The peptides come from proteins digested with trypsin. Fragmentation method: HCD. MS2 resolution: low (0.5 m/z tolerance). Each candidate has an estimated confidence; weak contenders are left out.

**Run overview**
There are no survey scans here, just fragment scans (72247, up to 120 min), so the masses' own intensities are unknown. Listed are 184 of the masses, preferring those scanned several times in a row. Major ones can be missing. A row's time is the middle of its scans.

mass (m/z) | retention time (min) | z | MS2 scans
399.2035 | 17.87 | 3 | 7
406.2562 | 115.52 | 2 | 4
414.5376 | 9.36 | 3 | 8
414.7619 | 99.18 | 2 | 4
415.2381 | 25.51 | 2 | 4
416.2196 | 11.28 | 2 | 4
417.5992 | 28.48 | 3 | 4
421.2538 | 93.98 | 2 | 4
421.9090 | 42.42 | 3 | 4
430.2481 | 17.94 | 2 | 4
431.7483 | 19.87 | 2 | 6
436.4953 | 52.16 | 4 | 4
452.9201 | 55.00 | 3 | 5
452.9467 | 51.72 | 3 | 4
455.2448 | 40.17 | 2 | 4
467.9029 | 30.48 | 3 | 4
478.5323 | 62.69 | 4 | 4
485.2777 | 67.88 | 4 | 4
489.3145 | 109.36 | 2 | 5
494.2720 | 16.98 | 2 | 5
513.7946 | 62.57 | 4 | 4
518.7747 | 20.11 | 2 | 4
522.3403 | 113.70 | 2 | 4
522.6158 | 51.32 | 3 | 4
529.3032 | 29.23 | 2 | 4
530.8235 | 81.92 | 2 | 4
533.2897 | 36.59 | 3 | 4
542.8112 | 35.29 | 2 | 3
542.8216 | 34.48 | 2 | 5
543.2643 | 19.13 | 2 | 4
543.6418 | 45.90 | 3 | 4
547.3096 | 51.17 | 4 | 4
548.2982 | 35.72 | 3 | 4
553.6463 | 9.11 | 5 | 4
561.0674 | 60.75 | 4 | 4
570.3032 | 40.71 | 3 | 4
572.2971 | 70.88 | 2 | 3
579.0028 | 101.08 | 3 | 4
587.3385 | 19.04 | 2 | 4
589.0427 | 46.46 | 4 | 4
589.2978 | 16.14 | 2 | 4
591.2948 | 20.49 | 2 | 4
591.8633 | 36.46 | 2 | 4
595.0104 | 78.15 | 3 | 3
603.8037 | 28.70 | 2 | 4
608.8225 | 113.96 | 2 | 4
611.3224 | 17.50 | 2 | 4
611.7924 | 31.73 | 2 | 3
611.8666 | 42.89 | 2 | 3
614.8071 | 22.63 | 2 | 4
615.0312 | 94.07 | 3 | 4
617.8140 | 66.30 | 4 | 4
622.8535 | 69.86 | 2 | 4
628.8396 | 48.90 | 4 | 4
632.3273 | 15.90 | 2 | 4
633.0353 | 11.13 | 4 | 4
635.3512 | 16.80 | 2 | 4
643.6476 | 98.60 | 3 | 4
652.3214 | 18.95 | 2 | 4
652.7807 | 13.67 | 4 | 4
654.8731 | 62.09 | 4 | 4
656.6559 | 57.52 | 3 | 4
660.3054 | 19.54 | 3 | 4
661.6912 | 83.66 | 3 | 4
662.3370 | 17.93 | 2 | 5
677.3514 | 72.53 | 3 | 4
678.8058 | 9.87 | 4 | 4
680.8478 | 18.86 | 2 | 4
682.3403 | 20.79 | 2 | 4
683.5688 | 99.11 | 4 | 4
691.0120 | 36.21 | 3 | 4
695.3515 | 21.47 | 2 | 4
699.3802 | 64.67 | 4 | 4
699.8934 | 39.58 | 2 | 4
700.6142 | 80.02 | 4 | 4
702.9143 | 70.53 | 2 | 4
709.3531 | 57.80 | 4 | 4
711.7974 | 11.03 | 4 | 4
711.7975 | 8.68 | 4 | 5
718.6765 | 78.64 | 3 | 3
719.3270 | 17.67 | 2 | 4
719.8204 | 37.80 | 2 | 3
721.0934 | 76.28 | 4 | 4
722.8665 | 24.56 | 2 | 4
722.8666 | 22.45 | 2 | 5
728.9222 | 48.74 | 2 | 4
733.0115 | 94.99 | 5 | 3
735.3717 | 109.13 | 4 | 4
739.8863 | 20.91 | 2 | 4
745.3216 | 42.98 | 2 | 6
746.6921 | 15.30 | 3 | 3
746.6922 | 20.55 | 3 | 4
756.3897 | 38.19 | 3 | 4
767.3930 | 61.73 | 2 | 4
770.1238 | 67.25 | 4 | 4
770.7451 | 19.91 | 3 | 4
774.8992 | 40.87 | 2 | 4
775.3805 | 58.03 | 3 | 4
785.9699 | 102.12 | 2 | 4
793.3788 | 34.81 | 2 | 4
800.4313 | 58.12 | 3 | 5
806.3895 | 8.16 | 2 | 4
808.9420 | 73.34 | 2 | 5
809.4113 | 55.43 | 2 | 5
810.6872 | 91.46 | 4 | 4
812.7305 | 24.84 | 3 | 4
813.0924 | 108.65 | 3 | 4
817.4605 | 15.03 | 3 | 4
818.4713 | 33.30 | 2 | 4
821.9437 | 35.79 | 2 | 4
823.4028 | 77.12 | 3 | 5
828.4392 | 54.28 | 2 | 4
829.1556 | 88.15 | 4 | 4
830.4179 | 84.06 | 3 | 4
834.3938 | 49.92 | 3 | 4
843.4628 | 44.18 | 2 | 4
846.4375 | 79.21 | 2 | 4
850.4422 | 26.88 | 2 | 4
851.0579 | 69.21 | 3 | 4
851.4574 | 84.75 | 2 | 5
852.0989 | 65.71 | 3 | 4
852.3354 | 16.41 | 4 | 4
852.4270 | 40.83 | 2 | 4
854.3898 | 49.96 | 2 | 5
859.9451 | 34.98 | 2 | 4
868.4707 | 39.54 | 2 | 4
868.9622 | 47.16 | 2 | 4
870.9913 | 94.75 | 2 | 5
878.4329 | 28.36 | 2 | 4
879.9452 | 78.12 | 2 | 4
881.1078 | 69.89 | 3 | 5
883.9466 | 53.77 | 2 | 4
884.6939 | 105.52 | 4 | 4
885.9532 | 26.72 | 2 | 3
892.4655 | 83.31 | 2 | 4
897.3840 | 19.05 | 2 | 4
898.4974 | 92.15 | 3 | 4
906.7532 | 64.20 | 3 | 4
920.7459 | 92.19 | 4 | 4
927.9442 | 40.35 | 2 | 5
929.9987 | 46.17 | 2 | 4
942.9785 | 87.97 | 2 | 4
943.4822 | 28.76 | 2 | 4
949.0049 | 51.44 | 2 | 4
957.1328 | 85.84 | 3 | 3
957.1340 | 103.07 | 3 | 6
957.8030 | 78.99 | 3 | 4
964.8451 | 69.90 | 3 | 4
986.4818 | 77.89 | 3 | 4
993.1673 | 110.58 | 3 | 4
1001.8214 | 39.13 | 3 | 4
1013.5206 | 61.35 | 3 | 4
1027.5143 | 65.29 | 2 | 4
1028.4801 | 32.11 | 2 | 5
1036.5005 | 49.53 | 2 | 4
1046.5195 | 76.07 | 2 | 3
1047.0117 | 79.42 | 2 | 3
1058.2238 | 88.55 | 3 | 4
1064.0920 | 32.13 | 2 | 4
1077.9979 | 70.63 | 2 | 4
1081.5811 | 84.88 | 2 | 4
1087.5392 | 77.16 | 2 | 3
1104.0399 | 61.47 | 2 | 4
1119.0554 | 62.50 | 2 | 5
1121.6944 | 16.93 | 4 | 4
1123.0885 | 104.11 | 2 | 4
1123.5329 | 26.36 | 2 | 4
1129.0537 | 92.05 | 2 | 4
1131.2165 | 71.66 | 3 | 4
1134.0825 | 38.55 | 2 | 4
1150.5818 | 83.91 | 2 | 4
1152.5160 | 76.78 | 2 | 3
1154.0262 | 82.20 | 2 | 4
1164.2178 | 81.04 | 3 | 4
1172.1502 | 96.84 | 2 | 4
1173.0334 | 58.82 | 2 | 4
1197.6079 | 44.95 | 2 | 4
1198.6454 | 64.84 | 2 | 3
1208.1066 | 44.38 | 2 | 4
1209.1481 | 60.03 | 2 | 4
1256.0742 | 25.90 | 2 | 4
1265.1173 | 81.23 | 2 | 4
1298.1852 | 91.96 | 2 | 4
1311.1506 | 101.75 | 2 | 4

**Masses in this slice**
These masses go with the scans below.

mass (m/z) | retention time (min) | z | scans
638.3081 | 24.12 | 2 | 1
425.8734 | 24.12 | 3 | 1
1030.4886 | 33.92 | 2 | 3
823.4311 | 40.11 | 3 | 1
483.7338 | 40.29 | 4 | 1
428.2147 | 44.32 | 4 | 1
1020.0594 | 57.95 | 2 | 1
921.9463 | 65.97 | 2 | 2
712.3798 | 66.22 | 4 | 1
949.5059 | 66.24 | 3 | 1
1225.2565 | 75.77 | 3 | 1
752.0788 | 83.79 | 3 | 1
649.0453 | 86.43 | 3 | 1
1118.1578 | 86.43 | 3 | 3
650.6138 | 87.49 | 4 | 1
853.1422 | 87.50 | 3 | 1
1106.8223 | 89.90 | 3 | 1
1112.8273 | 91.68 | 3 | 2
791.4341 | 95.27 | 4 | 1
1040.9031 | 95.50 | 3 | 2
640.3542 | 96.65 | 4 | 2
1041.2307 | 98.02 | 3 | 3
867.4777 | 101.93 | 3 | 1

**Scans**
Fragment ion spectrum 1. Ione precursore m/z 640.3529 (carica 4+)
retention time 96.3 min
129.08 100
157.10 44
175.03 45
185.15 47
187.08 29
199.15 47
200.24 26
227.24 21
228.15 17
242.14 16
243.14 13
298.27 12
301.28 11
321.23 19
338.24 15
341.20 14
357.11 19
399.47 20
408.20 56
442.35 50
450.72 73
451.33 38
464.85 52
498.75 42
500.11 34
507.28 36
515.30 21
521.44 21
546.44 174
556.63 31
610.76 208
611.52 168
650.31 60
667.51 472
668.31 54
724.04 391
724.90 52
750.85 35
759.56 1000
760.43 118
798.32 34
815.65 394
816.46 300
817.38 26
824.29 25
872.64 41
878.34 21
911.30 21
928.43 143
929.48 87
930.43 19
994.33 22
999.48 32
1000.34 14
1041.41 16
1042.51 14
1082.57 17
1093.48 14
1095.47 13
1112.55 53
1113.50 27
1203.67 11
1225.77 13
Candidate: LKGN[Deamidated]TGENLLALLEGRLDNVVYR
Estimated probability: 80%
Close rivals: LKGNTGEN[Deamidated]LLALLEGRLDNVVYR 10%
The peaks do not settle the modification site.
Peak identities for the leading candidate:
175.03 → y1 +R
650.31 → y5
878.34 → y7 +LD
546.44 → y9++ +GR
610.76 → y10++ +E
667.51 → y11++ +L
724.04 → y12++ +L
759.56 → y13++ +A
872.64 → y15++ +LL
242.14 → b2 +LK
515.30 → b5 +GN[Deamidated]T
408.20 → b8++ +GEN
928.43 → b9 +L
464.85 → b9++
521.44 → b10++ +L
1112.55 → b11 +A
157.10 → y1-H2O
798.32 → b8-NH3
815.65 → y14++ or y22+++
1113.50 → b11 isotope

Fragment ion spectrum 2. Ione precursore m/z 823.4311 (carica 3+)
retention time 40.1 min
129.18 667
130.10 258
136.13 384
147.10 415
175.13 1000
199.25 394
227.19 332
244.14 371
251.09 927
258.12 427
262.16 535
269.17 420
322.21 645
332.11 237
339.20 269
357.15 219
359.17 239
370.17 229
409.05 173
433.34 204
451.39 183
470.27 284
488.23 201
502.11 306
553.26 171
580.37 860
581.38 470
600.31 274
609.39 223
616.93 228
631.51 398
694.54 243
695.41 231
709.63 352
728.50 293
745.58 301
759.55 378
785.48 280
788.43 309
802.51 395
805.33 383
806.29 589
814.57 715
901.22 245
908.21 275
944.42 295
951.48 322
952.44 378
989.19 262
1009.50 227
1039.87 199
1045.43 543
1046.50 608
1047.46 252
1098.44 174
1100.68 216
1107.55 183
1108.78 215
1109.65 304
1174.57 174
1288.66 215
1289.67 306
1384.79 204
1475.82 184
Candidate: LHSLPQ[Deamidated]HYQGAGAGVNGTVPLTHI
Estimated probability: 45%
Close rivals: LHSLPQHYQGAGAGVN[Deamidated]GTVPLTHI 40%; LHSLPQHYQGAGAGVNGTVPLTHI at M+1 5%
Peak identities for the leading candidate:
269.17 → y2 +HI
370.17 → y3 +T
580.37 → y5 +PL
951.48 → y9
1107.55 → y11 +GV
1009.50 → y20++
1109.65 → y22++ +SL
251.09 → b2 +LH
451.39 → b4 +SL
339.20 → b6++ +PQ[Deamidated]
814.57 → b7 +H
553.26 → b9++ +YQ
709.63 → b14++
759.55 → b15++ +V
609.39 → y13-H2O++
1288.66 → y14-H2O
433.34 → b4-H2O
1100.68 → b22++ or y22-H2O++
136.13 → imm Y

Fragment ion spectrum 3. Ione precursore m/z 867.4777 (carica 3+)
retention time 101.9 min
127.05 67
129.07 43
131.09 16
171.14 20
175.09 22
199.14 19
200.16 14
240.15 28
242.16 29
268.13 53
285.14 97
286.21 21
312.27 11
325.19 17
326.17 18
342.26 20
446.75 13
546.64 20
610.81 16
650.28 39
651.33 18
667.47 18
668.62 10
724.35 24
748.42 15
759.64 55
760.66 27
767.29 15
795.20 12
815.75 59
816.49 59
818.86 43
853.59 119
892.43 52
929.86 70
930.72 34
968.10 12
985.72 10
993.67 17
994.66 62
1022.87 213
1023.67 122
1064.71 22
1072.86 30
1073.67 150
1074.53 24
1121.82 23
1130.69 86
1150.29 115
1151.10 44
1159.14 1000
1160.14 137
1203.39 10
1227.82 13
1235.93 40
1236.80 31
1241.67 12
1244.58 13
Candidate: LK[Carbamyl]GNTGENLLALLEGRLDNVVYR
Estimated probability: 85%
Close rivals: something else 15%
Peak identities:
175.09 → y1 +R
650.28 → y5
759.64 → y13++
929.86 → y16++ +NLL
1022.87 → y18++ +GE
285.14 → b2 +LK[Carbamyl]
342.26 → b3 +G
268.13 → b2-NH3
651.33 → y5 isotope

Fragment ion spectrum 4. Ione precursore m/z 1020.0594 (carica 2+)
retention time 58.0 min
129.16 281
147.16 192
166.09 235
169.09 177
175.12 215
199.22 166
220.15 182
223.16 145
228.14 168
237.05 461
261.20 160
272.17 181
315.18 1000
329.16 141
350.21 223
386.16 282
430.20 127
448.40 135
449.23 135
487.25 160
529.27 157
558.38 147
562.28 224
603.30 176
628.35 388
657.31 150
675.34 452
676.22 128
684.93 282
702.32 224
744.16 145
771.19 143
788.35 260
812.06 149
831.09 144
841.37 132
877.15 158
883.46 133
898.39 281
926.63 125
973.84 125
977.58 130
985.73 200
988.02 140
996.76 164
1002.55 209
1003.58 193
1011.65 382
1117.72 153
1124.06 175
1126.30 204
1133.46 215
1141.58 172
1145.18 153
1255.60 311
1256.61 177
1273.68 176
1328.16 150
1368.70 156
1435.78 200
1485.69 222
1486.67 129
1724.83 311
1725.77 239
Candidate: NSGVIRVGDEVEILATAPAK
Estimated probability: 99%
Close rivals: none
Peak identities:
147.16 → y1 +K
315.18 → y3 +PA
386.16 → y4 +A
487.25 → y5 +T
558.38 → y6 +A
1141.58 → y11
1256.61 → y12 +D
657.31 → y13++ +G
841.37 → y16++ +IRV
898.39 → b9
1255.60 → b12 +EVE
628.35 → b12++
1368.70 → b13 +I
684.93 → b13++
1724.83 → b17
562.28 → y11-H2O++
1725.77 → b17 isotope

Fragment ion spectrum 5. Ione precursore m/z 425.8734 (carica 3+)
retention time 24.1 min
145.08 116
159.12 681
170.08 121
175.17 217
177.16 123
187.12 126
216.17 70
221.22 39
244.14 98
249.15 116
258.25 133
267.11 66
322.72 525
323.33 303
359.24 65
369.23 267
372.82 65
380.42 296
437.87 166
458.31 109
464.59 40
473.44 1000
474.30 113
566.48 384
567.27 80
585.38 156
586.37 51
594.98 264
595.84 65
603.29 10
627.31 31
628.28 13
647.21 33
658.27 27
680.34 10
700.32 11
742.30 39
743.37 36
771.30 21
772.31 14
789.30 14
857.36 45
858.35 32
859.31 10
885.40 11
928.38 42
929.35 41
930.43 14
Candidate: SGWADDERALR
Estimated probability: 99%
Close rivals: none
Peak identities:
175.17 → y1 +R
359.24 → y3 +AL
258.25 → y4++ +R
322.72 → y5++ +E
380.42 → y6++ +D
437.87 → y7++ +D
473.44 → y8++ +A
566.48 → y9++ +W
594.98 → y10++ +G
145.08 → b2 +SG
627.31 → y5-NH3
742.30 → y6-NH3
857.36 → y7-NH3
928.38 → y8-NH3
159.12 → imm W
628.28 → y5-NH3 isotope
858.35 → y7-NH3 isotope

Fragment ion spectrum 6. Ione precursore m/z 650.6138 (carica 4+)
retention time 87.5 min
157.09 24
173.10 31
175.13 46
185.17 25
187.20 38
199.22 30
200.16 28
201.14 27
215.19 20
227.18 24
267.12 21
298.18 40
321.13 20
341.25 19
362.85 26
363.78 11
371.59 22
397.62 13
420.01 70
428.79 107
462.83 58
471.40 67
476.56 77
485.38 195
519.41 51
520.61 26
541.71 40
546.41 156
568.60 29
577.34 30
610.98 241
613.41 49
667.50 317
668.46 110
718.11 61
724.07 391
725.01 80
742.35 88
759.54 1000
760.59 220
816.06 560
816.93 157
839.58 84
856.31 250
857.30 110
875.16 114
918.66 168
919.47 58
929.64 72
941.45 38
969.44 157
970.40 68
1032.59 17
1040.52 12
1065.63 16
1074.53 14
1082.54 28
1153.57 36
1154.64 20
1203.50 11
Relative to scan 3, the neutral mass is about 0.99 Da lighter. Shared peaks include scan 3's y1, y13++ and y16++.
Candidate: [Acetyl]-LKGNTGENLLALLEGRLDNVVYR
Estimated probability: 80%
Close rivals: something else 20%
Peak identities:
175.13 → y1 +R
546.41 → y9++
610.98 → y10++ +E
667.50 → y11++ +L
724.07 → y12++ +L
759.54 → y13++ +A
816.06 → y14++ +L
929.64 → y16++ +NL
341.25 → b3 +[Acetyl]-LKG
613.41 → b6 +NTG
742.35 → b7 +E
371.59 → b7++
856.31 → b8 +N
428.79 → b8++
969.44 → b9 +L
485.38 → b9++
1082.54 → b10 +L
541.71 → b10++
1153.57 → b11 +A
577.34 → b11++
157.09 → y1-H2O
267.12 → b2-NH3
941.45 → a9
857.30 → b8 isotope
970.40 → b9 isotope
1154.64 → b11 isotope

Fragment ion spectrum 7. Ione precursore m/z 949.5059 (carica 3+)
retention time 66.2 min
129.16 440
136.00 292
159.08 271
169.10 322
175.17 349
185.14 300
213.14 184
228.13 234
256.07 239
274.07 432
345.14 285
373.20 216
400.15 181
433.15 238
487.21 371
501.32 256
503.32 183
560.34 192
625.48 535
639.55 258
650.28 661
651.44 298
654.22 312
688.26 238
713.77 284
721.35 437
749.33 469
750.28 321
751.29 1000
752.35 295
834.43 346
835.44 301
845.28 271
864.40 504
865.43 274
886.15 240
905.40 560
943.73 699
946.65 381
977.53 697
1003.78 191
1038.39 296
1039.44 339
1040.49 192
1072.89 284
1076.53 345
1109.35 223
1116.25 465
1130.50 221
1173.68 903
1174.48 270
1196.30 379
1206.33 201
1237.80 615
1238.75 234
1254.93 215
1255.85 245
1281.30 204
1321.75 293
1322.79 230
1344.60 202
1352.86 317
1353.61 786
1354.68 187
Candidate: ASDVKDSSLRVPNGVSGTVIDVQVFTR
Estimated probability: 99%
Close rivals: none
Peak identities:
175.17 → y1 +R
650.28 → y5
749.33 → y6 +V
864.40 → y7 +D
433.15 → y7++
977.53 → y8 +I
1076.53 → y9 +V
1321.75 → y12 +SGT
845.28 → y16++
1072.89 → y20++
1116.25 → y21++ +S
1173.68 → y22++ +D
1237.80 → y23++ +K
1344.60 → y25++ +DV
159.08 → b2 +AS
274.07 → b3 +D
373.20 → b4 +V
501.32 → b5 +K
713.77 → b14++
256.07 → b3-H2O
345.14 → a4
886.15 → b18++ or y17-NH3++
943.73 → parent-H2O+++
651.44 → y5 isotope
865.43 → y7 isotope
1322.79 → y12 isotope

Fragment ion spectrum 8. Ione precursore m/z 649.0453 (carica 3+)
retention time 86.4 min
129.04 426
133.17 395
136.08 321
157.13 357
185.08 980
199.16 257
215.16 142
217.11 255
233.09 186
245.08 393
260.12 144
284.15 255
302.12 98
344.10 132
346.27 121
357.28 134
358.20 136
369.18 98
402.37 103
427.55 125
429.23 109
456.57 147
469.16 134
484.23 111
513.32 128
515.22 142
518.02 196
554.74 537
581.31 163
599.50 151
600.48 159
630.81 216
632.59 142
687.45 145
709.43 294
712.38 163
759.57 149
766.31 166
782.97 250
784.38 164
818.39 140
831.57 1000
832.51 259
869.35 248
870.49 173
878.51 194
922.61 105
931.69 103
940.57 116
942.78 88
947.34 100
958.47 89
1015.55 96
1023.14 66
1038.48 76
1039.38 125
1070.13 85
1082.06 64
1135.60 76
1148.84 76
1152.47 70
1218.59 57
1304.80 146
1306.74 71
Candidate: IAVPFISTTHYSLLAALK
Estimated probability: 99%
Close rivals: none
Peak identities:
260.12 → y2 +LK
402.37 → y4 +AA
515.22 → y5 +L
358.20 → y7++ +SL
878.51 → y8 +Y
1015.55 → y9 +H
1304.80 → y12 +STT
709.43 → y13++ +I
782.97 → y14++ +F
831.57 → y15++ +P
554.74 → y15+++
185.08 → b2 +IA
284.15 → b3 +V
129.04 → y1-H2O
157.13 → a2
136.08 → imm Y

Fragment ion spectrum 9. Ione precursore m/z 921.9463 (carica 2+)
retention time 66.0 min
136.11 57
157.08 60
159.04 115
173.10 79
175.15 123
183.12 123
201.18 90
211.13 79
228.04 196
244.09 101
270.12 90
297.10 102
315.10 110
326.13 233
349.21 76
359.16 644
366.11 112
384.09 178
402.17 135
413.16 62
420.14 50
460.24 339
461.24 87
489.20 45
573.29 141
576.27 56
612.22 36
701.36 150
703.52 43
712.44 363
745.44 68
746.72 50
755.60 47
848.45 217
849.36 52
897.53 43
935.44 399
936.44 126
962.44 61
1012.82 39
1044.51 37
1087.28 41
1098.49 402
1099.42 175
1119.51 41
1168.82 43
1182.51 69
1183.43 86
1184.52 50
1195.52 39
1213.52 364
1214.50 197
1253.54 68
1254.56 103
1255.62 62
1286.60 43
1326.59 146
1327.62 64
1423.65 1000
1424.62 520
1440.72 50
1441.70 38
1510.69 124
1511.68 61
Candidate: ASSSSPLDYSFQLTPSR
Estimated probability: 99%
Close rivals: none
Peak identities:
175.15 → y1 +R
359.16 → y3 +PS
460.24 → y4 +T
573.29 → y5 +L
701.36 → y6 +Q
848.45 → y7 +F
935.44 → y8 +S
1098.49 → y9 +Y
1213.52 → y10 +D
1326.59 → y11 +L
1423.65 → y12 +P
712.44 → y12++
1510.69 → y13 +S
159.04 → b2 +AS
420.14 → b5 +SSS
745.44 → b8 +PLD
157.08 → y1-H2O
244.09 → y2-H2O
1195.52 → y10-H2O
228.04 → b3-H2O
315.10 → b4-H2O
402.17 → b5-H2O
612.22 → b7-H2O
1253.54 → b12-NH3
489.20 → a6
136.11 → imm Y
461.24 → y4 isotope
849.36 → y7 isotope
936.44 → y8 isotope
1099.42 → y9 isotope
1214.50 → y10 isotope
1327.62 → y11 isotope
1424.62 → y12 isotope
1511.68 → y13 isotope

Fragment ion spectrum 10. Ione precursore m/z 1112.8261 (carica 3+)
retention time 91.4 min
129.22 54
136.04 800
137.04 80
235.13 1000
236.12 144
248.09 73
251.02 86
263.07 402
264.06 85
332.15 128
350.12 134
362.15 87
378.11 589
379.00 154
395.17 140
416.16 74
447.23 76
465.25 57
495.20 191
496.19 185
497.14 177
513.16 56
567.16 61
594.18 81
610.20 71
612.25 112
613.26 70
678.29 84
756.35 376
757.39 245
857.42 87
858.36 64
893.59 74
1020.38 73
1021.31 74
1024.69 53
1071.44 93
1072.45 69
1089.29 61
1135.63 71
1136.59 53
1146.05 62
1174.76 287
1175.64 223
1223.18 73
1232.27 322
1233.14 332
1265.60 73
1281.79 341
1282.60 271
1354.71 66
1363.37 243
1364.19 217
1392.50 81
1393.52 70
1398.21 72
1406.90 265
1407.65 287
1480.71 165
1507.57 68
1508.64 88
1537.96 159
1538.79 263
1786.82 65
Candidate: YVDFSYVDGNEYVFMDKEDYTPYTFTK
Estimated probability: 99%
Close rivals: none
Peak identities:
248.09 → y2 +TK
395.17 → y3 +F
496.19 → y4 +T
756.35 → y6 +PY
857.42 → y7 +T
1020.38 → y8 +Y
1135.63 → y9 +D
1392.50 → y11 +KE
1507.57 → y12 +D
893.59 → y14++ +FM
1024.69 → y16++ +YV
1089.29 → y17++ +E
1146.05 → y18++ +N
1174.76 → y19++ +G
1232.27 → y20++ +D
1281.79 → y21++ +V
1363.37 → y22++ +Y
1406.90 → y23++ +S
1537.96 → y25++ +DF
263.07 → b2 +YV
378.11 → b3 +D
612.25 → b5 +FS
495.20 → b8++ +YVD
1223.18 → y20-H2O++
594.18 → b5-H2O
235.13 → a2
350.12 → a3
136.04 → imm Y
379.00 → b3 isotope
1136.59 → y9 isotope
1393.52 → y11 isotope

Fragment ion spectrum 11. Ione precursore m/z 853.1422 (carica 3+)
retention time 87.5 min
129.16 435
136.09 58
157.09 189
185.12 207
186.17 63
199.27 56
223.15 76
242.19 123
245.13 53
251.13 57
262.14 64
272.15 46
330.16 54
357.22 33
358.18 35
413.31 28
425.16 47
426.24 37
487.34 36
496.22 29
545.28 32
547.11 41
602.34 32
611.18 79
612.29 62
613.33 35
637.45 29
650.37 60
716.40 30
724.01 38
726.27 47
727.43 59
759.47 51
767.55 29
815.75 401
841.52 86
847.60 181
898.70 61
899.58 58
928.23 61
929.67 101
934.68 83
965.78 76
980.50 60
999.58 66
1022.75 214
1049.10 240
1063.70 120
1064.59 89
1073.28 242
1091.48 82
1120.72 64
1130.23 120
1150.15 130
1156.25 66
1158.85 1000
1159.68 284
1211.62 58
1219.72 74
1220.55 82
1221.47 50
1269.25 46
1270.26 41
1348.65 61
Relative to scan 3, the neutral mass is about 43.01 Da lighter. Shared peaks include scan 3's y5, y13++, y16++ and y18++. Shifted by that mass: that scan's b2 to 242.19.
Candidate: LKGNTGENLLALLEGRLDNVVYR
Estimated probability: 99%
Close rivals: none
Peak identities:
650.37 → y5
1091.48 → y9
1220.55 → y10 +E
724.01 → y12++ +LL
759.47 → y13++ +A
929.67 → y16++ +NLL
1022.75 → y18++ +GE
1073.28 → y19++ +T
1130.23 → y20++ +N
1158.85 → y21++ +G
242.19 → b2 +LK
413.31 → b4 +GN
157.09 → y1-H2O
496.22 → b5-H2O
815.75 → y14++ or y22+++
136.09 → imm Y
1221.47 → y10 isotope

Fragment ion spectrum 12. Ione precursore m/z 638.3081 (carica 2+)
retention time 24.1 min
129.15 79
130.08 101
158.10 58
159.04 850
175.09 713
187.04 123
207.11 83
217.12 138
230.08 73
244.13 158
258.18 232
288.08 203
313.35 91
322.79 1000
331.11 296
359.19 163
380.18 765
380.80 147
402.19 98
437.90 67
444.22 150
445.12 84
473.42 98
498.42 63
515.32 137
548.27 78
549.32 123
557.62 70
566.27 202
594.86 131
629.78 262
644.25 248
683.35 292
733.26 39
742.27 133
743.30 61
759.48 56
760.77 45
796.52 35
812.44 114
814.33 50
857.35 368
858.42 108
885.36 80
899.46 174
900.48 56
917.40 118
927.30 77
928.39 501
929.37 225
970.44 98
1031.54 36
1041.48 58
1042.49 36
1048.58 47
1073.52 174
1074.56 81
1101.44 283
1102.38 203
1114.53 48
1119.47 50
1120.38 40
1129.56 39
The same neutral mass as scan 5, in a different charge state and at about the same time. Shared peaks include scan 5's y1, y3, y5++, y6++, y7++, y8++, y9++ and y10++.
Candidate: SGWADDERALR
Estimated probability: 99%
Close rivals: none
Peak identities:
175.09 → y1 +R
288.08 → y2 +L
359.19 → y3 +A
515.32 → y4 +R
644.25 → y5 +E
322.79 → y5++
759.48 → y6 +D
380.18 → y6++
437.90 → y7++ +D
473.42 → y8++ +A
566.27 → y9++ +W
594.86 → y10++ +G
331.11 → b3 +SGW
402.19 → b4 +A
917.40 → b8
1101.44 → b10 +AL
158.10 → y1-NH3
857.35 → y7-NH3
928.39 → y8-NH3
1114.53 → y9-NH3
970.44 → b9-H2O
733.26 → a7
159.04 → imm W
858.42 → y7-NH3 isotope
929.37 → y8-NH3 isotope
1102.38 → b10 isotope

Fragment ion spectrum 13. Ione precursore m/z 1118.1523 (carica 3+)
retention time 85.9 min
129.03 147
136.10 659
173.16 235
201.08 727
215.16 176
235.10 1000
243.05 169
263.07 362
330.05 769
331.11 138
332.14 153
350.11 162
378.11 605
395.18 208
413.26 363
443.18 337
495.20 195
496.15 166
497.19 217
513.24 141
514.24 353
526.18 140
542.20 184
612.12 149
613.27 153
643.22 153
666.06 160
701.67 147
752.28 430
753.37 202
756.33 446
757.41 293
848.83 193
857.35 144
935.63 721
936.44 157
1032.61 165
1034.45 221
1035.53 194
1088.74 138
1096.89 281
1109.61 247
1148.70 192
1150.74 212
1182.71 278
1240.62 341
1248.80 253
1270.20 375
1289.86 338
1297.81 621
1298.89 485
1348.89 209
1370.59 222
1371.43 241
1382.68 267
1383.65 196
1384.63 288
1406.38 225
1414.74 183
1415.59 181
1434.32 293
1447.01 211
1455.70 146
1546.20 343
Compared with scan 10, this peptide measures about 15.98 Da heavier. Shared peaks include that scan's b2, b3, b5, y3, y6 and y7. Shifted by that mass, divided by the ion's charge: that scan's y16++ to 1032.61, y17++ to 1096.89, y19++ to 1182.71, y21++ to 1289.86, y22++ to 1371.43.
Candidate: YVDFSYVDGNEYVFM[Oxidation]DKEDYTPYTFTK
Estimated probability: 99%
Close rivals: none
Peak identities:
395.18 → y3 +FTK
330.05 → y5++ +YT
756.33 → y6 +P
857.35 → y7 +T
1032.61 → y16++
1096.89 → y17++ +E
1182.71 → y19++ +GN
1289.86 → y21++ +VD
1371.43 → y22++ +Y
1414.74 → y23++ +S
263.07 → b2 +YV
378.11 → b3 +D
612.12 → b5 +FS
1109.61 → b18++
1248.80 → b20++ +DY
129.03 → y1-H2O
235.10 → a2
350.11 → a3
497.19 → a4
136.10 → imm Y

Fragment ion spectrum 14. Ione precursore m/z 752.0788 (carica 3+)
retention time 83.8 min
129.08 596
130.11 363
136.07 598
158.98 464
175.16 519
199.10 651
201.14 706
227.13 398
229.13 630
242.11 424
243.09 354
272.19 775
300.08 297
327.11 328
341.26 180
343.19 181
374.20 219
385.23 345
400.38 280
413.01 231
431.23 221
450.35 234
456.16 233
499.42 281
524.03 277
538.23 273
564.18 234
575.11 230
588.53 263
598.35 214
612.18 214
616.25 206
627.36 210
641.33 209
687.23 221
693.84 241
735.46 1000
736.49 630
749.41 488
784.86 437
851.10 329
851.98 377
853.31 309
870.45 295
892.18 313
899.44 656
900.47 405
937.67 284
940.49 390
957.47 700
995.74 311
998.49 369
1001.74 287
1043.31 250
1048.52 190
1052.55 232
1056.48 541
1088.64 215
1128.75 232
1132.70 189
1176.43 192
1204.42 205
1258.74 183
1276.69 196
Candidate: MNKEILAVVEAVSNEK[Carbamyl]ALPR
Estimated probability: 90%
Close rivals: none
Peak identities:
175.16 → y1 +R
272.19 → y2 +P
385.23 → y3 +L
456.16 → y4 +A
627.36 → y5 +K[Carbamyl]
870.45 → y7 +NE
957.47 → y8 +S
1056.48 → y9 +V
374.20 → b3 +MNK
616.25 → b5 +EI
899.44 → b8 +LAV
450.35 → b8++
998.49 → b9 +V
598.35 → b5-H2O
564.18 → y10++ or b10++
900.47 → b8 isotope

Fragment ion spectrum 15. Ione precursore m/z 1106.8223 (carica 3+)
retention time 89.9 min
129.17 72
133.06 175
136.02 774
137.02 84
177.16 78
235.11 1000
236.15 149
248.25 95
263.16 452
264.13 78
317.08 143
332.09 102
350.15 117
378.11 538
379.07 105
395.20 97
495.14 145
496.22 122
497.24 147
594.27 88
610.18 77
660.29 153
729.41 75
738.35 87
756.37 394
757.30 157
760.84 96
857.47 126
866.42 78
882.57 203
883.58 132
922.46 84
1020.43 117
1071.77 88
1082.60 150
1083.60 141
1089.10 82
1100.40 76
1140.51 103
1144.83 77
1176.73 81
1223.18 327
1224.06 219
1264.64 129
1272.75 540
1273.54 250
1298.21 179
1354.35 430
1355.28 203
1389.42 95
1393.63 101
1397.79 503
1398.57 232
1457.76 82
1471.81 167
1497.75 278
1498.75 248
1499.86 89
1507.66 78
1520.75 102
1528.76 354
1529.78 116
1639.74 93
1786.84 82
Against scan 10, this peptide measures about 18.01 Da lighter. Shared peaks include scan 10's b3, y2, y3, y6, y7, y8, y12 and y17++. Shifted by that mass, divided by the ion's charge: scan 10's y20++ to 1223.18, y21++ to 1272.75, y22++ to 1354.35, y23++ to 1397.79, y25++ to 1528.76.
Candidate: YVDFSYVD[Dehydrated]GNEYVFMDKEDYTPYTFTK
Estimated probability: 50%
Close rivals: YVDFSYVDGNEYVFMD[Dehydrated]KEDYTPYTFTK 15%; YVDFSYVDGNE[Dehydrated]YVFMDKEDYTPYTFTK 5%; something else 30%
The peaks do not settle the modification site.
Peak identities for the leading candidate:
248.25 → y2 +TK
395.20 → y3 +F
756.37 → y6 +PYT
857.47 → y7 +T
1020.43 → y8 +Y
1264.64 → y10 +ED
1507.66 → y12 +DK
1089.10 → y17++
1223.18 → y20++ +D[Dehydrated]GN
1272.75 → y21++ +V
1354.35 → y22++ +Y
1397.79 → y23++ +S
1528.76 → y25++ +DF
263.16 → b2 +YV
378.11 → b3 +D
129.17 → y1-H2O
738.35 → y6-H2O
594.27 → b5-H2O
235.11 → a2
350.15 → a3
497.24 → a4
136.02 → imm Y
379.07 → b3 isotope

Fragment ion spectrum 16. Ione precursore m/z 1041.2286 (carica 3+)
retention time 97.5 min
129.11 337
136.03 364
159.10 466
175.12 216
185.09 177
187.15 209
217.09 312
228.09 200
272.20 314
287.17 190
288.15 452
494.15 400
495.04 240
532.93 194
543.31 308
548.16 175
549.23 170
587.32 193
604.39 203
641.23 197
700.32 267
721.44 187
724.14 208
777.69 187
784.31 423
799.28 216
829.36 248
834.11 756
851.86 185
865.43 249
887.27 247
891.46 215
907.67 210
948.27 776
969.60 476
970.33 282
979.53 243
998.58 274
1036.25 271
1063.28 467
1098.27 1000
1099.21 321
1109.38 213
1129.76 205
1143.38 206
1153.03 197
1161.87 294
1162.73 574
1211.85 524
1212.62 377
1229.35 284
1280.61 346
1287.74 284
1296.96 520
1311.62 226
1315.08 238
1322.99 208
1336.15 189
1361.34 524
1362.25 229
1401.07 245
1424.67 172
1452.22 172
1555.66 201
Candidate: SQ[Deamidated]AIEGLVKANDIDVPAALIDSEIDVLRR
Estimated probability: 98%
Close rivals: none
Peak identities:
175.12 → y1 +R
543.31 → y4 +VLR
272.20 → y4++
784.31 → y14++
834.11 → y15++ +V
891.46 → y16++ +D
948.27 → y17++ +I
1098.27 → y20++ +AND
1211.85 → y22++ +VK
1296.96 → y24++ +GL
1361.34 → y25++ +E
217.09 → b2 +SQ[Deamidated]
288.15 → b3 +A
587.32 → b6 +IEG
700.32 → b7 +L
799.28 → b8 +V
998.58 → b10 +KA
1287.74 → y24-H2O++
969.60 → y27+++ or y8-H2O

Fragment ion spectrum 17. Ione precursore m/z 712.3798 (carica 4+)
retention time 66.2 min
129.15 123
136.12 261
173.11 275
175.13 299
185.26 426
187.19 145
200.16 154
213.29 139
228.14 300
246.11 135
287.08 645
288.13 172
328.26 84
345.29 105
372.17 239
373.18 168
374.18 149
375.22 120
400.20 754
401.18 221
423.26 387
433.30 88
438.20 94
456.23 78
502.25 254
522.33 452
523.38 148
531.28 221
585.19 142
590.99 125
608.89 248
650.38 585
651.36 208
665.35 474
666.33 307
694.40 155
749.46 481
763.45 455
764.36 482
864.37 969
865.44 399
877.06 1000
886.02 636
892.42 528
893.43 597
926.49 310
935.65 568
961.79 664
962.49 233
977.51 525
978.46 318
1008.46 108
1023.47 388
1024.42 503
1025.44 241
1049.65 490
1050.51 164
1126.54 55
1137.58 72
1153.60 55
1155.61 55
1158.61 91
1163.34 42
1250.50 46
The same neutral mass as scan 7, in a different charge state and at about the same time. Shared peaks include scan 7's y1, y5, y6, y7 and y8.
Candidate: ASDVKDSSLRVPNGVSGTVIDVQVFTR
Estimated probability: 90%
Close rivals: none
Peak identities:
175.13 → y1 +R
423.26 → y3 +FT
522.33 → y4 +V
650.38 → y5 +Q
749.46 → y6 +V
864.37 → y7 +D
977.51 → y8 +I
187.19 → b4++
1158.61 → b11
763.45 → b15++
886.02 → b18++ +SGT
590.99 → b18+++
935.65 → b19++ +V
1049.65 → b21++ +ID
1163.34 → b23++ +VQ
877.06 → b18-H2O++
246.11 → a3
523.38 → y4 isotope
651.36 → y5 isotope
865.44 → y7 isotope
978.46 → y8 isotope

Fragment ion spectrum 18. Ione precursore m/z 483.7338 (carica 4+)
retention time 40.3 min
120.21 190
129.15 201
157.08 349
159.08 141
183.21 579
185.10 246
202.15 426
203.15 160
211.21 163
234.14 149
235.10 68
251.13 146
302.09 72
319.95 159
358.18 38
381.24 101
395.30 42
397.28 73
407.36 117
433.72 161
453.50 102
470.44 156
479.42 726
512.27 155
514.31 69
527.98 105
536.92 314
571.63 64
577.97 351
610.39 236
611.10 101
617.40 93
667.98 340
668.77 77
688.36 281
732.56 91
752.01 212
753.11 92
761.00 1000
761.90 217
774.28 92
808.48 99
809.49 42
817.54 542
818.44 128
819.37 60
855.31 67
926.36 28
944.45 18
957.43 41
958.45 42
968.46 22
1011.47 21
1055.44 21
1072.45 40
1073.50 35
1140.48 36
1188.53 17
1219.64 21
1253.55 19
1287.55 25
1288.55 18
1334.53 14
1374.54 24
Candidate: SNPLGEDFDYRKEFSK
Estimated probability: 99%
Close rivals: none
Peak identities:
234.14 → y2 +SK
381.24 → y3 +F
319.95 → y5++ +KE
1072.45 → y8 +DYR
536.92 → y8++
1219.64 → y9 +F
610.39 → y9++
407.36 → y9+++
1334.53 → y10 +D
667.98 → y10++
732.56 → y11++ +E
761.00 → y12++ +G
817.54 → y13++ +L
577.97 → y14+++ +P
202.15 → b2 +SN
129.15 → y1-H2O
1055.44 → y8-NH3
527.98 → y8-H2O++
752.01 → y12-H2O++
808.48 → y13-H2O++
185.10 → b2-NH3
395.30 → b4-NH3
958.45 → b9-NH3
120.21 → imm F

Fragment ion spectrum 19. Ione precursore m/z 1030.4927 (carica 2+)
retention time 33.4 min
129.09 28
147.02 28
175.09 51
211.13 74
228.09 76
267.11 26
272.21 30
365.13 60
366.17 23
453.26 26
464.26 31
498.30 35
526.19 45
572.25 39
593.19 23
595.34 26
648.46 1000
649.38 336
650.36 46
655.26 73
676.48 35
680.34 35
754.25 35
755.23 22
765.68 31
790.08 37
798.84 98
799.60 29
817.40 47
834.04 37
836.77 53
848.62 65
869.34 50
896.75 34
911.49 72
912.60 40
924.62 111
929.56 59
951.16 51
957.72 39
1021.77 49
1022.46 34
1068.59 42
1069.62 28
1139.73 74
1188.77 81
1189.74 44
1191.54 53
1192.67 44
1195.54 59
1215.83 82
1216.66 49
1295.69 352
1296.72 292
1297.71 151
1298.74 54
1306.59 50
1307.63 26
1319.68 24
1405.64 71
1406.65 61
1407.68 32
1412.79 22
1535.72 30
Candidate: TTGEHEVN[Deamidated]FQVHSEVFAK
Estimated probability: 90%
Close rivals: TTGEHEVNFQ[Deamidated]VHSEVFAK 5%
The peaks do not settle the modification site.
Peak identities for the leading candidate:
147.02 → y1 +K
365.13 → y3 +FA
464.26 → y4 +V
593.19 → y5 +E
680.34 → y6 +S
817.40 → y7 +H
1191.54 → y10 +FQV
1306.59 → y11 +N[Deamidated]
1405.64 → y12 +V
929.56 → y16++
526.19 → b5
655.26 → b6 +E
754.25 → b7 +V
869.34 → b8 +N[Deamidated]
798.84 → b14++
129.09 → y1-H2O
175.09 → a2
498.30 → a5
755.23 → b7 isotope
1192.67 → y10 isotope
1307.63 → y11 isotope
1406.65 → y12 isotope

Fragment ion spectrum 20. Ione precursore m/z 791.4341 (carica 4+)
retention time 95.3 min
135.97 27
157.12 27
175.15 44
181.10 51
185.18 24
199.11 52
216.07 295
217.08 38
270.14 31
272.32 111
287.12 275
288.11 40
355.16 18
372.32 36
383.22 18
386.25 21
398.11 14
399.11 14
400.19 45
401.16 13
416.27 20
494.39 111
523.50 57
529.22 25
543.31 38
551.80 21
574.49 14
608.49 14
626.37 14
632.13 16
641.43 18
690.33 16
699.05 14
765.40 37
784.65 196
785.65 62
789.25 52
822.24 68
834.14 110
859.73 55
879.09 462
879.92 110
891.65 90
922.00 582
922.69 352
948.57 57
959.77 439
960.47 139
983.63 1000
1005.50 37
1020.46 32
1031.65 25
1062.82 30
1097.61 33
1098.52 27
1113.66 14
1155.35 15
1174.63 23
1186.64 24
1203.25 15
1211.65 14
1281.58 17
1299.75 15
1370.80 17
Against scan 16, this peptide measures about 41.04 Da heavier. Shared peaks include that scan's y1, y4, y4++, y14++, y15++ and y16++.
Candidate: SQAIEGLVK[Acetyl]ANDIDVPAALIDSEIDVLRR
Estimated probability: 75%
Close rivals: something else 25%
Peak identities:
175.15 → y1 +R
543.31 → y4 +VLR
272.32 → y4++
386.25 → y6++ +ID
494.39 → y8++ +SE
551.80 → y9++ +D
784.65 → y14++
523.50 → y14+++
834.14 → y15++ +V
891.65 → y16++ +D
1005.50 → y18++ +DI
1062.82 → y19++ +N
822.24 → y22+++ +VK[Acetyl]A
879.09 → y24+++ +GL
922.00 → y25+++ +E
959.77 → y26+++ +I
983.63 → y27+++ +A
216.07 → b2 +SQ
287.12 → b3 +A
400.19 → b4 +I
529.22 → b5 +E
157.12 → y1-H2O
199.11 → b2-NH3
270.14 → b3-NH3
401.16 → b4 isotope

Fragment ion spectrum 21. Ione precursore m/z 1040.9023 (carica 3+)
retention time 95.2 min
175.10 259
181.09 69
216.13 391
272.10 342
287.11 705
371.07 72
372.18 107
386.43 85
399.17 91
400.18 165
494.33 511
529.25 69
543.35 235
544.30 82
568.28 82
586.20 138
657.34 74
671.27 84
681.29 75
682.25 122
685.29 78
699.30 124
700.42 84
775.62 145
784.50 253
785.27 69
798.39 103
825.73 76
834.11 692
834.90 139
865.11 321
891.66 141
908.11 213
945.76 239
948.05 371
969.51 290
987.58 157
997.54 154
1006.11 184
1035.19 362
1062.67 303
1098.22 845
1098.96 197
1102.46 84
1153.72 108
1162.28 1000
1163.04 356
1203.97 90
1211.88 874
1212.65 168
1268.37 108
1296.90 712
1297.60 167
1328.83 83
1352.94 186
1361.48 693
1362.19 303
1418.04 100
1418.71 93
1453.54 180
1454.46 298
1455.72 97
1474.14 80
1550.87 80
Relative to scan 16, this peptide measures about 0.98 Da lighter. The peaks in common include that scan's y14++, y15++, y16++, y17++, y20++, y22++, y24++ and y25++.
Candidate: SQAIEGLVKANDIDVPAALIDSEIDVLRR
Estimated probability: 99%
Close rivals: none
Peak identities:
175.10 → y1 +R
543.35 → y4 +VLR
272.10 → y4++
386.43 → y6++ +ID
987.58 → y8 +SE
494.33 → y8++
1328.83 → y11 +LID
784.50 → y14++ +PAA
834.11 → y15++ +V
891.66 → y16++ +D
948.05 → y17++ +I
1062.67 → y19++ +ND
1098.22 → y20++ +A
1162.28 → y21++ +K
1211.88 → y22++ +V
1268.37 → y23++ +L
1296.90 → y24++ +G
865.11 → y24+++
1361.48 → y25++ +E
908.11 → y25+++
1418.04 → y26++ +I
945.76 → y26+++
1453.54 → y27++ +A
216.13 → b2 +SQ
287.11 → b3 +A
400.18 → b4 +I
529.25 → b5 +E
586.20 → b6 +G
699.30 → b7 +L
798.39 → b8 +V
997.54 → b10 +KA
1474.14 → b28++
1550.87 → y14-NH3
568.28 → b6-H2O
681.29 → b7-H2O
682.25 → b7-NH3
372.18 → a4
1035.19 → parent-H2O+++
544.30 → y4 isotope

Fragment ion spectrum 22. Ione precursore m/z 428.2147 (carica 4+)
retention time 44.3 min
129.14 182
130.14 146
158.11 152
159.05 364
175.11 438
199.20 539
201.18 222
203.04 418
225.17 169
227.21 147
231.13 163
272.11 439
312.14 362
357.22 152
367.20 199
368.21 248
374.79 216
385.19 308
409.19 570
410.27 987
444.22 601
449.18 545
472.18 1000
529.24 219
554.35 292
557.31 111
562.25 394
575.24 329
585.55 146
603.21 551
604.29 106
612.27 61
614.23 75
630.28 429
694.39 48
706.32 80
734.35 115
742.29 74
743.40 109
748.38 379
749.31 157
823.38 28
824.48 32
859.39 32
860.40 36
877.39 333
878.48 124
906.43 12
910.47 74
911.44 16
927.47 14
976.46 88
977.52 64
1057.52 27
Candidate: RDLSMMVEWLHHR
Estimated probability: 99%
Close rivals: none
Peak identities:
175.11 → y1 +R
312.14 → y2 +H
449.18 → y3 +H
225.17 → y3++
562.25 → y4 +L
748.38 → y5 +W
374.79 → y5++
877.39 → y6 +E
976.46 → y7 +V
554.35 → y8++ +M
272.11 → b2 +RD
385.19 → b3 +L
472.18 → b4 +S
603.21 → b5 +M
734.35 → b6 +M
158.11 → y1-NH3
859.39 → y6-H2O
860.40 → y6-NH3
367.20 → b3-H2O
129.14 → a1
357.22 → a3
444.22 → a4
706.32 → a6
575.24 → b9++ or a5
159.05 → imm W
604.29 → b5 isotope
749.31 → y5 isotope
878.48 → y6 isotope
977.52 → y7 isotope

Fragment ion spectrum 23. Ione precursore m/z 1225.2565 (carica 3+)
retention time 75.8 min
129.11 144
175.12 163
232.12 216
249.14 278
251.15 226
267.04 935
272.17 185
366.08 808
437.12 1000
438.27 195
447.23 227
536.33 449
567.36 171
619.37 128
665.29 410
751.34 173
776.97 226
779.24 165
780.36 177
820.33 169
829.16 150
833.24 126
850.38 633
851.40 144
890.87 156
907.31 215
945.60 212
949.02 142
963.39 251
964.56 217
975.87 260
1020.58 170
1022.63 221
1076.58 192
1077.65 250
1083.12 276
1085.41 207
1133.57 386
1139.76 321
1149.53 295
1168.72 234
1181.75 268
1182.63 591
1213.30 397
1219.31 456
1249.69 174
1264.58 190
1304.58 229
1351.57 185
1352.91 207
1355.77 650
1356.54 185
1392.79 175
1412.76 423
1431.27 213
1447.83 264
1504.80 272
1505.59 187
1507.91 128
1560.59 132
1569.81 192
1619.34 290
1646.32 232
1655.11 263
Candidate: none found

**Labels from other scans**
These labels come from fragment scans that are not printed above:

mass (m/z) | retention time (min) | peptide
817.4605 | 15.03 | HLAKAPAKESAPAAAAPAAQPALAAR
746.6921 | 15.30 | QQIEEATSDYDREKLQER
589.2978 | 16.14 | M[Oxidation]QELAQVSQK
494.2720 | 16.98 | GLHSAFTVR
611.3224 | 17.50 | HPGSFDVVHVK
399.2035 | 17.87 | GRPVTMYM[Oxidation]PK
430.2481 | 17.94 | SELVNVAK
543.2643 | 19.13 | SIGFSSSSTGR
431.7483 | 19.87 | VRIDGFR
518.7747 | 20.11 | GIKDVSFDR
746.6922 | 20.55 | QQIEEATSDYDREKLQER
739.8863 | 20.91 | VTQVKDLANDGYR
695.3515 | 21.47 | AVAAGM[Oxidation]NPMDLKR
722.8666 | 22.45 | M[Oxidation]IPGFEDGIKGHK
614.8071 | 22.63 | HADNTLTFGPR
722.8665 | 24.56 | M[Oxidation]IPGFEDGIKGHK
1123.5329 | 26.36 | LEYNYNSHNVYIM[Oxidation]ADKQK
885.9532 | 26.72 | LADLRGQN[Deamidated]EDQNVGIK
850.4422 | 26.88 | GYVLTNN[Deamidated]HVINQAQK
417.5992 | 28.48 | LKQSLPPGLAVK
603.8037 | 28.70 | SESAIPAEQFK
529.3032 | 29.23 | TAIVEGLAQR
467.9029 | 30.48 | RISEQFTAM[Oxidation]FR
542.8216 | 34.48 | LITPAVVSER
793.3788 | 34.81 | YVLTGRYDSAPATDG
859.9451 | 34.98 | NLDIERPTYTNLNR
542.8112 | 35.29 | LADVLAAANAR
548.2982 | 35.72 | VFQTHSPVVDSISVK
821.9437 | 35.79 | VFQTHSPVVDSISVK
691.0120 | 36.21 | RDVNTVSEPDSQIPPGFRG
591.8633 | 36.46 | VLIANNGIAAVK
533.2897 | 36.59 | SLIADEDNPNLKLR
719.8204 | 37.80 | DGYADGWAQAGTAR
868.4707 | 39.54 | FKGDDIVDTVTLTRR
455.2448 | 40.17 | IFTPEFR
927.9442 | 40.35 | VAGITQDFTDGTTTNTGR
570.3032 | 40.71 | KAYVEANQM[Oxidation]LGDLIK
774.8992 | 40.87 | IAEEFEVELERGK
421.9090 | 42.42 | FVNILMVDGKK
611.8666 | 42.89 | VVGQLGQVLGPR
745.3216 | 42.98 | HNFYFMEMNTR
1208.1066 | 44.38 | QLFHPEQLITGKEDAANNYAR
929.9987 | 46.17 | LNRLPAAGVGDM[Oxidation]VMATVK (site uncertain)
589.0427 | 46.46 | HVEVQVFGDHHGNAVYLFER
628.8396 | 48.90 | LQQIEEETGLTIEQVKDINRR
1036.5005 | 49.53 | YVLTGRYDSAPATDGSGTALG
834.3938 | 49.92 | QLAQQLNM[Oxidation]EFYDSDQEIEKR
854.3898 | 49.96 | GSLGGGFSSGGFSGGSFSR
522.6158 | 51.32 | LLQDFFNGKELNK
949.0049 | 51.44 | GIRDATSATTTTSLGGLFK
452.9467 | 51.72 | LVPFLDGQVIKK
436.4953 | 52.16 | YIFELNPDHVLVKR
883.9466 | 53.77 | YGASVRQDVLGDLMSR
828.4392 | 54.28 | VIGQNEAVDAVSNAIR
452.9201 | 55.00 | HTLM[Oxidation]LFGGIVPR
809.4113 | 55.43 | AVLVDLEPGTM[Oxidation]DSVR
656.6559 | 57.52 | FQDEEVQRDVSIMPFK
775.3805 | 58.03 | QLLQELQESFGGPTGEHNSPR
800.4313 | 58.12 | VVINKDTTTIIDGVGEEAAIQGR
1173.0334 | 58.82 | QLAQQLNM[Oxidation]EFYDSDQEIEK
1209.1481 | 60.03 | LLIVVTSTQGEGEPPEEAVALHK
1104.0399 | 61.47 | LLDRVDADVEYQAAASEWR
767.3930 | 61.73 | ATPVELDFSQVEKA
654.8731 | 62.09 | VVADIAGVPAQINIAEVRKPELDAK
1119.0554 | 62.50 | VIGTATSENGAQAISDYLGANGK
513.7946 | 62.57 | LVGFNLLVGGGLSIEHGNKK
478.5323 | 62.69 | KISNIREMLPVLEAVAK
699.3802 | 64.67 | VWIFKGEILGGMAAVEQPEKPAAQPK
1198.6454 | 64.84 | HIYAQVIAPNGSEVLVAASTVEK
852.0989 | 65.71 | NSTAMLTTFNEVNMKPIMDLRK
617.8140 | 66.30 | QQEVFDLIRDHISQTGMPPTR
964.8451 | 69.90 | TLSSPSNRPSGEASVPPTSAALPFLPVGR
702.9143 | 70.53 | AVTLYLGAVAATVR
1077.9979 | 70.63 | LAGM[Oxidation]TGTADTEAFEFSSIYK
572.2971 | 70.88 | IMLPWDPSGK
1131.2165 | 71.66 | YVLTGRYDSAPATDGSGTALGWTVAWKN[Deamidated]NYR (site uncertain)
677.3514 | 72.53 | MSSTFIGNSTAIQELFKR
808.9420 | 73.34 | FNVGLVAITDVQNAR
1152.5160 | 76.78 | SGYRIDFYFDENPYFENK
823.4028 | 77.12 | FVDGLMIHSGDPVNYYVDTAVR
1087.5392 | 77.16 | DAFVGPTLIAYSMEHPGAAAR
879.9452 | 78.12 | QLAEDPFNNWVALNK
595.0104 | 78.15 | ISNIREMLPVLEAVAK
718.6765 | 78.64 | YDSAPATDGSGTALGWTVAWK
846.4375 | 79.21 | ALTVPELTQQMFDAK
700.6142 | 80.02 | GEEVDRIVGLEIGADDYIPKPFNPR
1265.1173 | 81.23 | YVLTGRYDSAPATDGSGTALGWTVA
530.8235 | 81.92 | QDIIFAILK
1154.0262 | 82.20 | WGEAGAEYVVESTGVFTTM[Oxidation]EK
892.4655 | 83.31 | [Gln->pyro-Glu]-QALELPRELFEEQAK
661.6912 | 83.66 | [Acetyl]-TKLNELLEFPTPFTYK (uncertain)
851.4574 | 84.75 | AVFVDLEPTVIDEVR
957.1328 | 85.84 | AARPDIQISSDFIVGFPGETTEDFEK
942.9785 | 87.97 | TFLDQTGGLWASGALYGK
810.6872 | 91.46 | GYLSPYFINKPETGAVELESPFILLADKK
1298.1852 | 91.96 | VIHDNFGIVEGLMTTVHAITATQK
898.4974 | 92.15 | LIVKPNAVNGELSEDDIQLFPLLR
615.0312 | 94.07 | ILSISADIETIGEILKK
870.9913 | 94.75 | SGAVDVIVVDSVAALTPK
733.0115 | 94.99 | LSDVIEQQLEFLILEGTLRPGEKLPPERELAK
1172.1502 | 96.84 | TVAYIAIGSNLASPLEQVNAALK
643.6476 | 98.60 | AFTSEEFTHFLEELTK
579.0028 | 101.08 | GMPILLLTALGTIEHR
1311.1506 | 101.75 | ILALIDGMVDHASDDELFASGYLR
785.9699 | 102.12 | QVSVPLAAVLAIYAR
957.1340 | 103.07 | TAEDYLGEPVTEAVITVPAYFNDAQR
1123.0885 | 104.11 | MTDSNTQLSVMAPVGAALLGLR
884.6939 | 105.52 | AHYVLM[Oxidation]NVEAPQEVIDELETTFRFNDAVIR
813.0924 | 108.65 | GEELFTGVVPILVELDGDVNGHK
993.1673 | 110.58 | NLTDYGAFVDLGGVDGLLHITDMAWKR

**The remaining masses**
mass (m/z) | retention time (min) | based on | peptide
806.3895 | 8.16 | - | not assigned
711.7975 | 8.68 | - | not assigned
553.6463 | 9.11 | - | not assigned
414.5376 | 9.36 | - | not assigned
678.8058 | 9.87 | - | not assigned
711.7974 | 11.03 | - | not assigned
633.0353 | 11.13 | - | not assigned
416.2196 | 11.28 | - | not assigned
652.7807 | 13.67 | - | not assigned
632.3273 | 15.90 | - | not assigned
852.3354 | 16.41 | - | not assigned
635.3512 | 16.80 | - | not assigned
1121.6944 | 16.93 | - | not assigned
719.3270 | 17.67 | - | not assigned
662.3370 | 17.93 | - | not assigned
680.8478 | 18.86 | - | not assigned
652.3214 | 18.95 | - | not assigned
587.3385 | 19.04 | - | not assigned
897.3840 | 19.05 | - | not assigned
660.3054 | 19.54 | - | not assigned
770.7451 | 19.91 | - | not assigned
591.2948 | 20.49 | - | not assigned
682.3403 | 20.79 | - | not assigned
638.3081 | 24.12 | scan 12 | SGWADDERALR
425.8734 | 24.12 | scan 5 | SGWADDERALR
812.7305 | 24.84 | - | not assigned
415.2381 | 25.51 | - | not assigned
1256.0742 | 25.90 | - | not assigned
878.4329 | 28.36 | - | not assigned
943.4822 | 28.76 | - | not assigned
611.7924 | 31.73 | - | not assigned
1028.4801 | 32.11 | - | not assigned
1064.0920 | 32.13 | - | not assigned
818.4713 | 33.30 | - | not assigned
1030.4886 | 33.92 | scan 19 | TTGEHEVN[Deamidated]FQVHSEVFAK (site uncertain)
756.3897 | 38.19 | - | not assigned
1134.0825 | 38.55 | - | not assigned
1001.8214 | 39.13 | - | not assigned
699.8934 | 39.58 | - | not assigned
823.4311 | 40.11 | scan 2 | LHSLPQ[Deamidated]HYQGAGAGVNGTVPLTHI (modification uncertain)
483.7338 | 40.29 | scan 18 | SNPLGEDFDYRKEFSK
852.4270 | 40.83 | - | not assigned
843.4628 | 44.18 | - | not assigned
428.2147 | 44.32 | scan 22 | RDLSMMVEWLHHR
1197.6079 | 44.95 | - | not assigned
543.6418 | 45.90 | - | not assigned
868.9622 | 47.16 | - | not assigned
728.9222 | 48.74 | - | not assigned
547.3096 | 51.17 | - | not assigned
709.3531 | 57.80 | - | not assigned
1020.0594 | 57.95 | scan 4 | NSGVIRVGDEVEILATAPAK
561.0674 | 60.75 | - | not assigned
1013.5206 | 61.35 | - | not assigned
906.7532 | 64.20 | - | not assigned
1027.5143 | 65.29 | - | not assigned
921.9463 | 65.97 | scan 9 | ASSSSPLDYSFQLTPSR
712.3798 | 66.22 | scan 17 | ASDVKDSSLRVPNGVSGTVIDVQVFTR
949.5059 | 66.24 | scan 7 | ASDVKDSSLRVPNGVSGTVIDVQVFTR
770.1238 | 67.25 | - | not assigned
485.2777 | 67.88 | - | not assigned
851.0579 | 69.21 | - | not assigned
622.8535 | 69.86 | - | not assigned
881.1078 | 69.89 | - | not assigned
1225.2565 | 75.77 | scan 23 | not assigned
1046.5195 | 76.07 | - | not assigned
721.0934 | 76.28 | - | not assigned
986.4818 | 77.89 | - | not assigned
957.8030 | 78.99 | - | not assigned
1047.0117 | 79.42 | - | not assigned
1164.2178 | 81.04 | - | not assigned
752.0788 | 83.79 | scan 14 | MNKEILAVVEAVSNEK[Carbamyl]ALPR
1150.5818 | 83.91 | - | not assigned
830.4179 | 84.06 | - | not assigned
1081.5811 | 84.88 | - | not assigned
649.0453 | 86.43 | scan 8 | IAVPFISTTHYSLLAALK
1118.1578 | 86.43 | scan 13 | YVDFSYVDGNEYVFM[Oxidation]DKEDYTPYTFTK
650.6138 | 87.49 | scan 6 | [Acetyl]-LKGNTGENLLALLEGRLDNVVYR (uncertain)
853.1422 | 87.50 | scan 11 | LKGNTGENLLALLEGRLDNVVYR
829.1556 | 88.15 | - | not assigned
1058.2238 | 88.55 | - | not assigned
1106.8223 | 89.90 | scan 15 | YVDFSYVD[Dehydrated]GNEYVFMDKEDYTPYTFTK (uncertain)
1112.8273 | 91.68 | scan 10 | YVDFSYVDGNEYVFMDKEDYTPYTFTK
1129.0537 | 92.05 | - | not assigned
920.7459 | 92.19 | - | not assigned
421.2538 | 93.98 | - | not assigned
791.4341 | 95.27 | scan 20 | SQAIEGLVK[Acetyl]ANDIDVPAALIDSEIDVLRR (uncertain)
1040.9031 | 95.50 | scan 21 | SQAIEGLVKANDIDVPAALIDSEIDVLRR
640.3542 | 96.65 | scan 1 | LKGN[Deamidated]TGENLLALLEGRLDNVVYR (site uncertain)
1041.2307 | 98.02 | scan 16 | SQ[Deamidated]AIEGLVKANDIDVPAALIDSEIDVLRR
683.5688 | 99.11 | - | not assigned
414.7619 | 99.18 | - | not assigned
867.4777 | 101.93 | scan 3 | LK[Carbamyl]GNTGENLLALLEGRLDNVVYR
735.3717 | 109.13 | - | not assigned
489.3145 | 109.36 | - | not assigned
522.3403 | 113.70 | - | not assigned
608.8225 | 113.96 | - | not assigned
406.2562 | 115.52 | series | likely a PEG-type polymer or detergent, one of a series 44.026 Da apart in neutral mass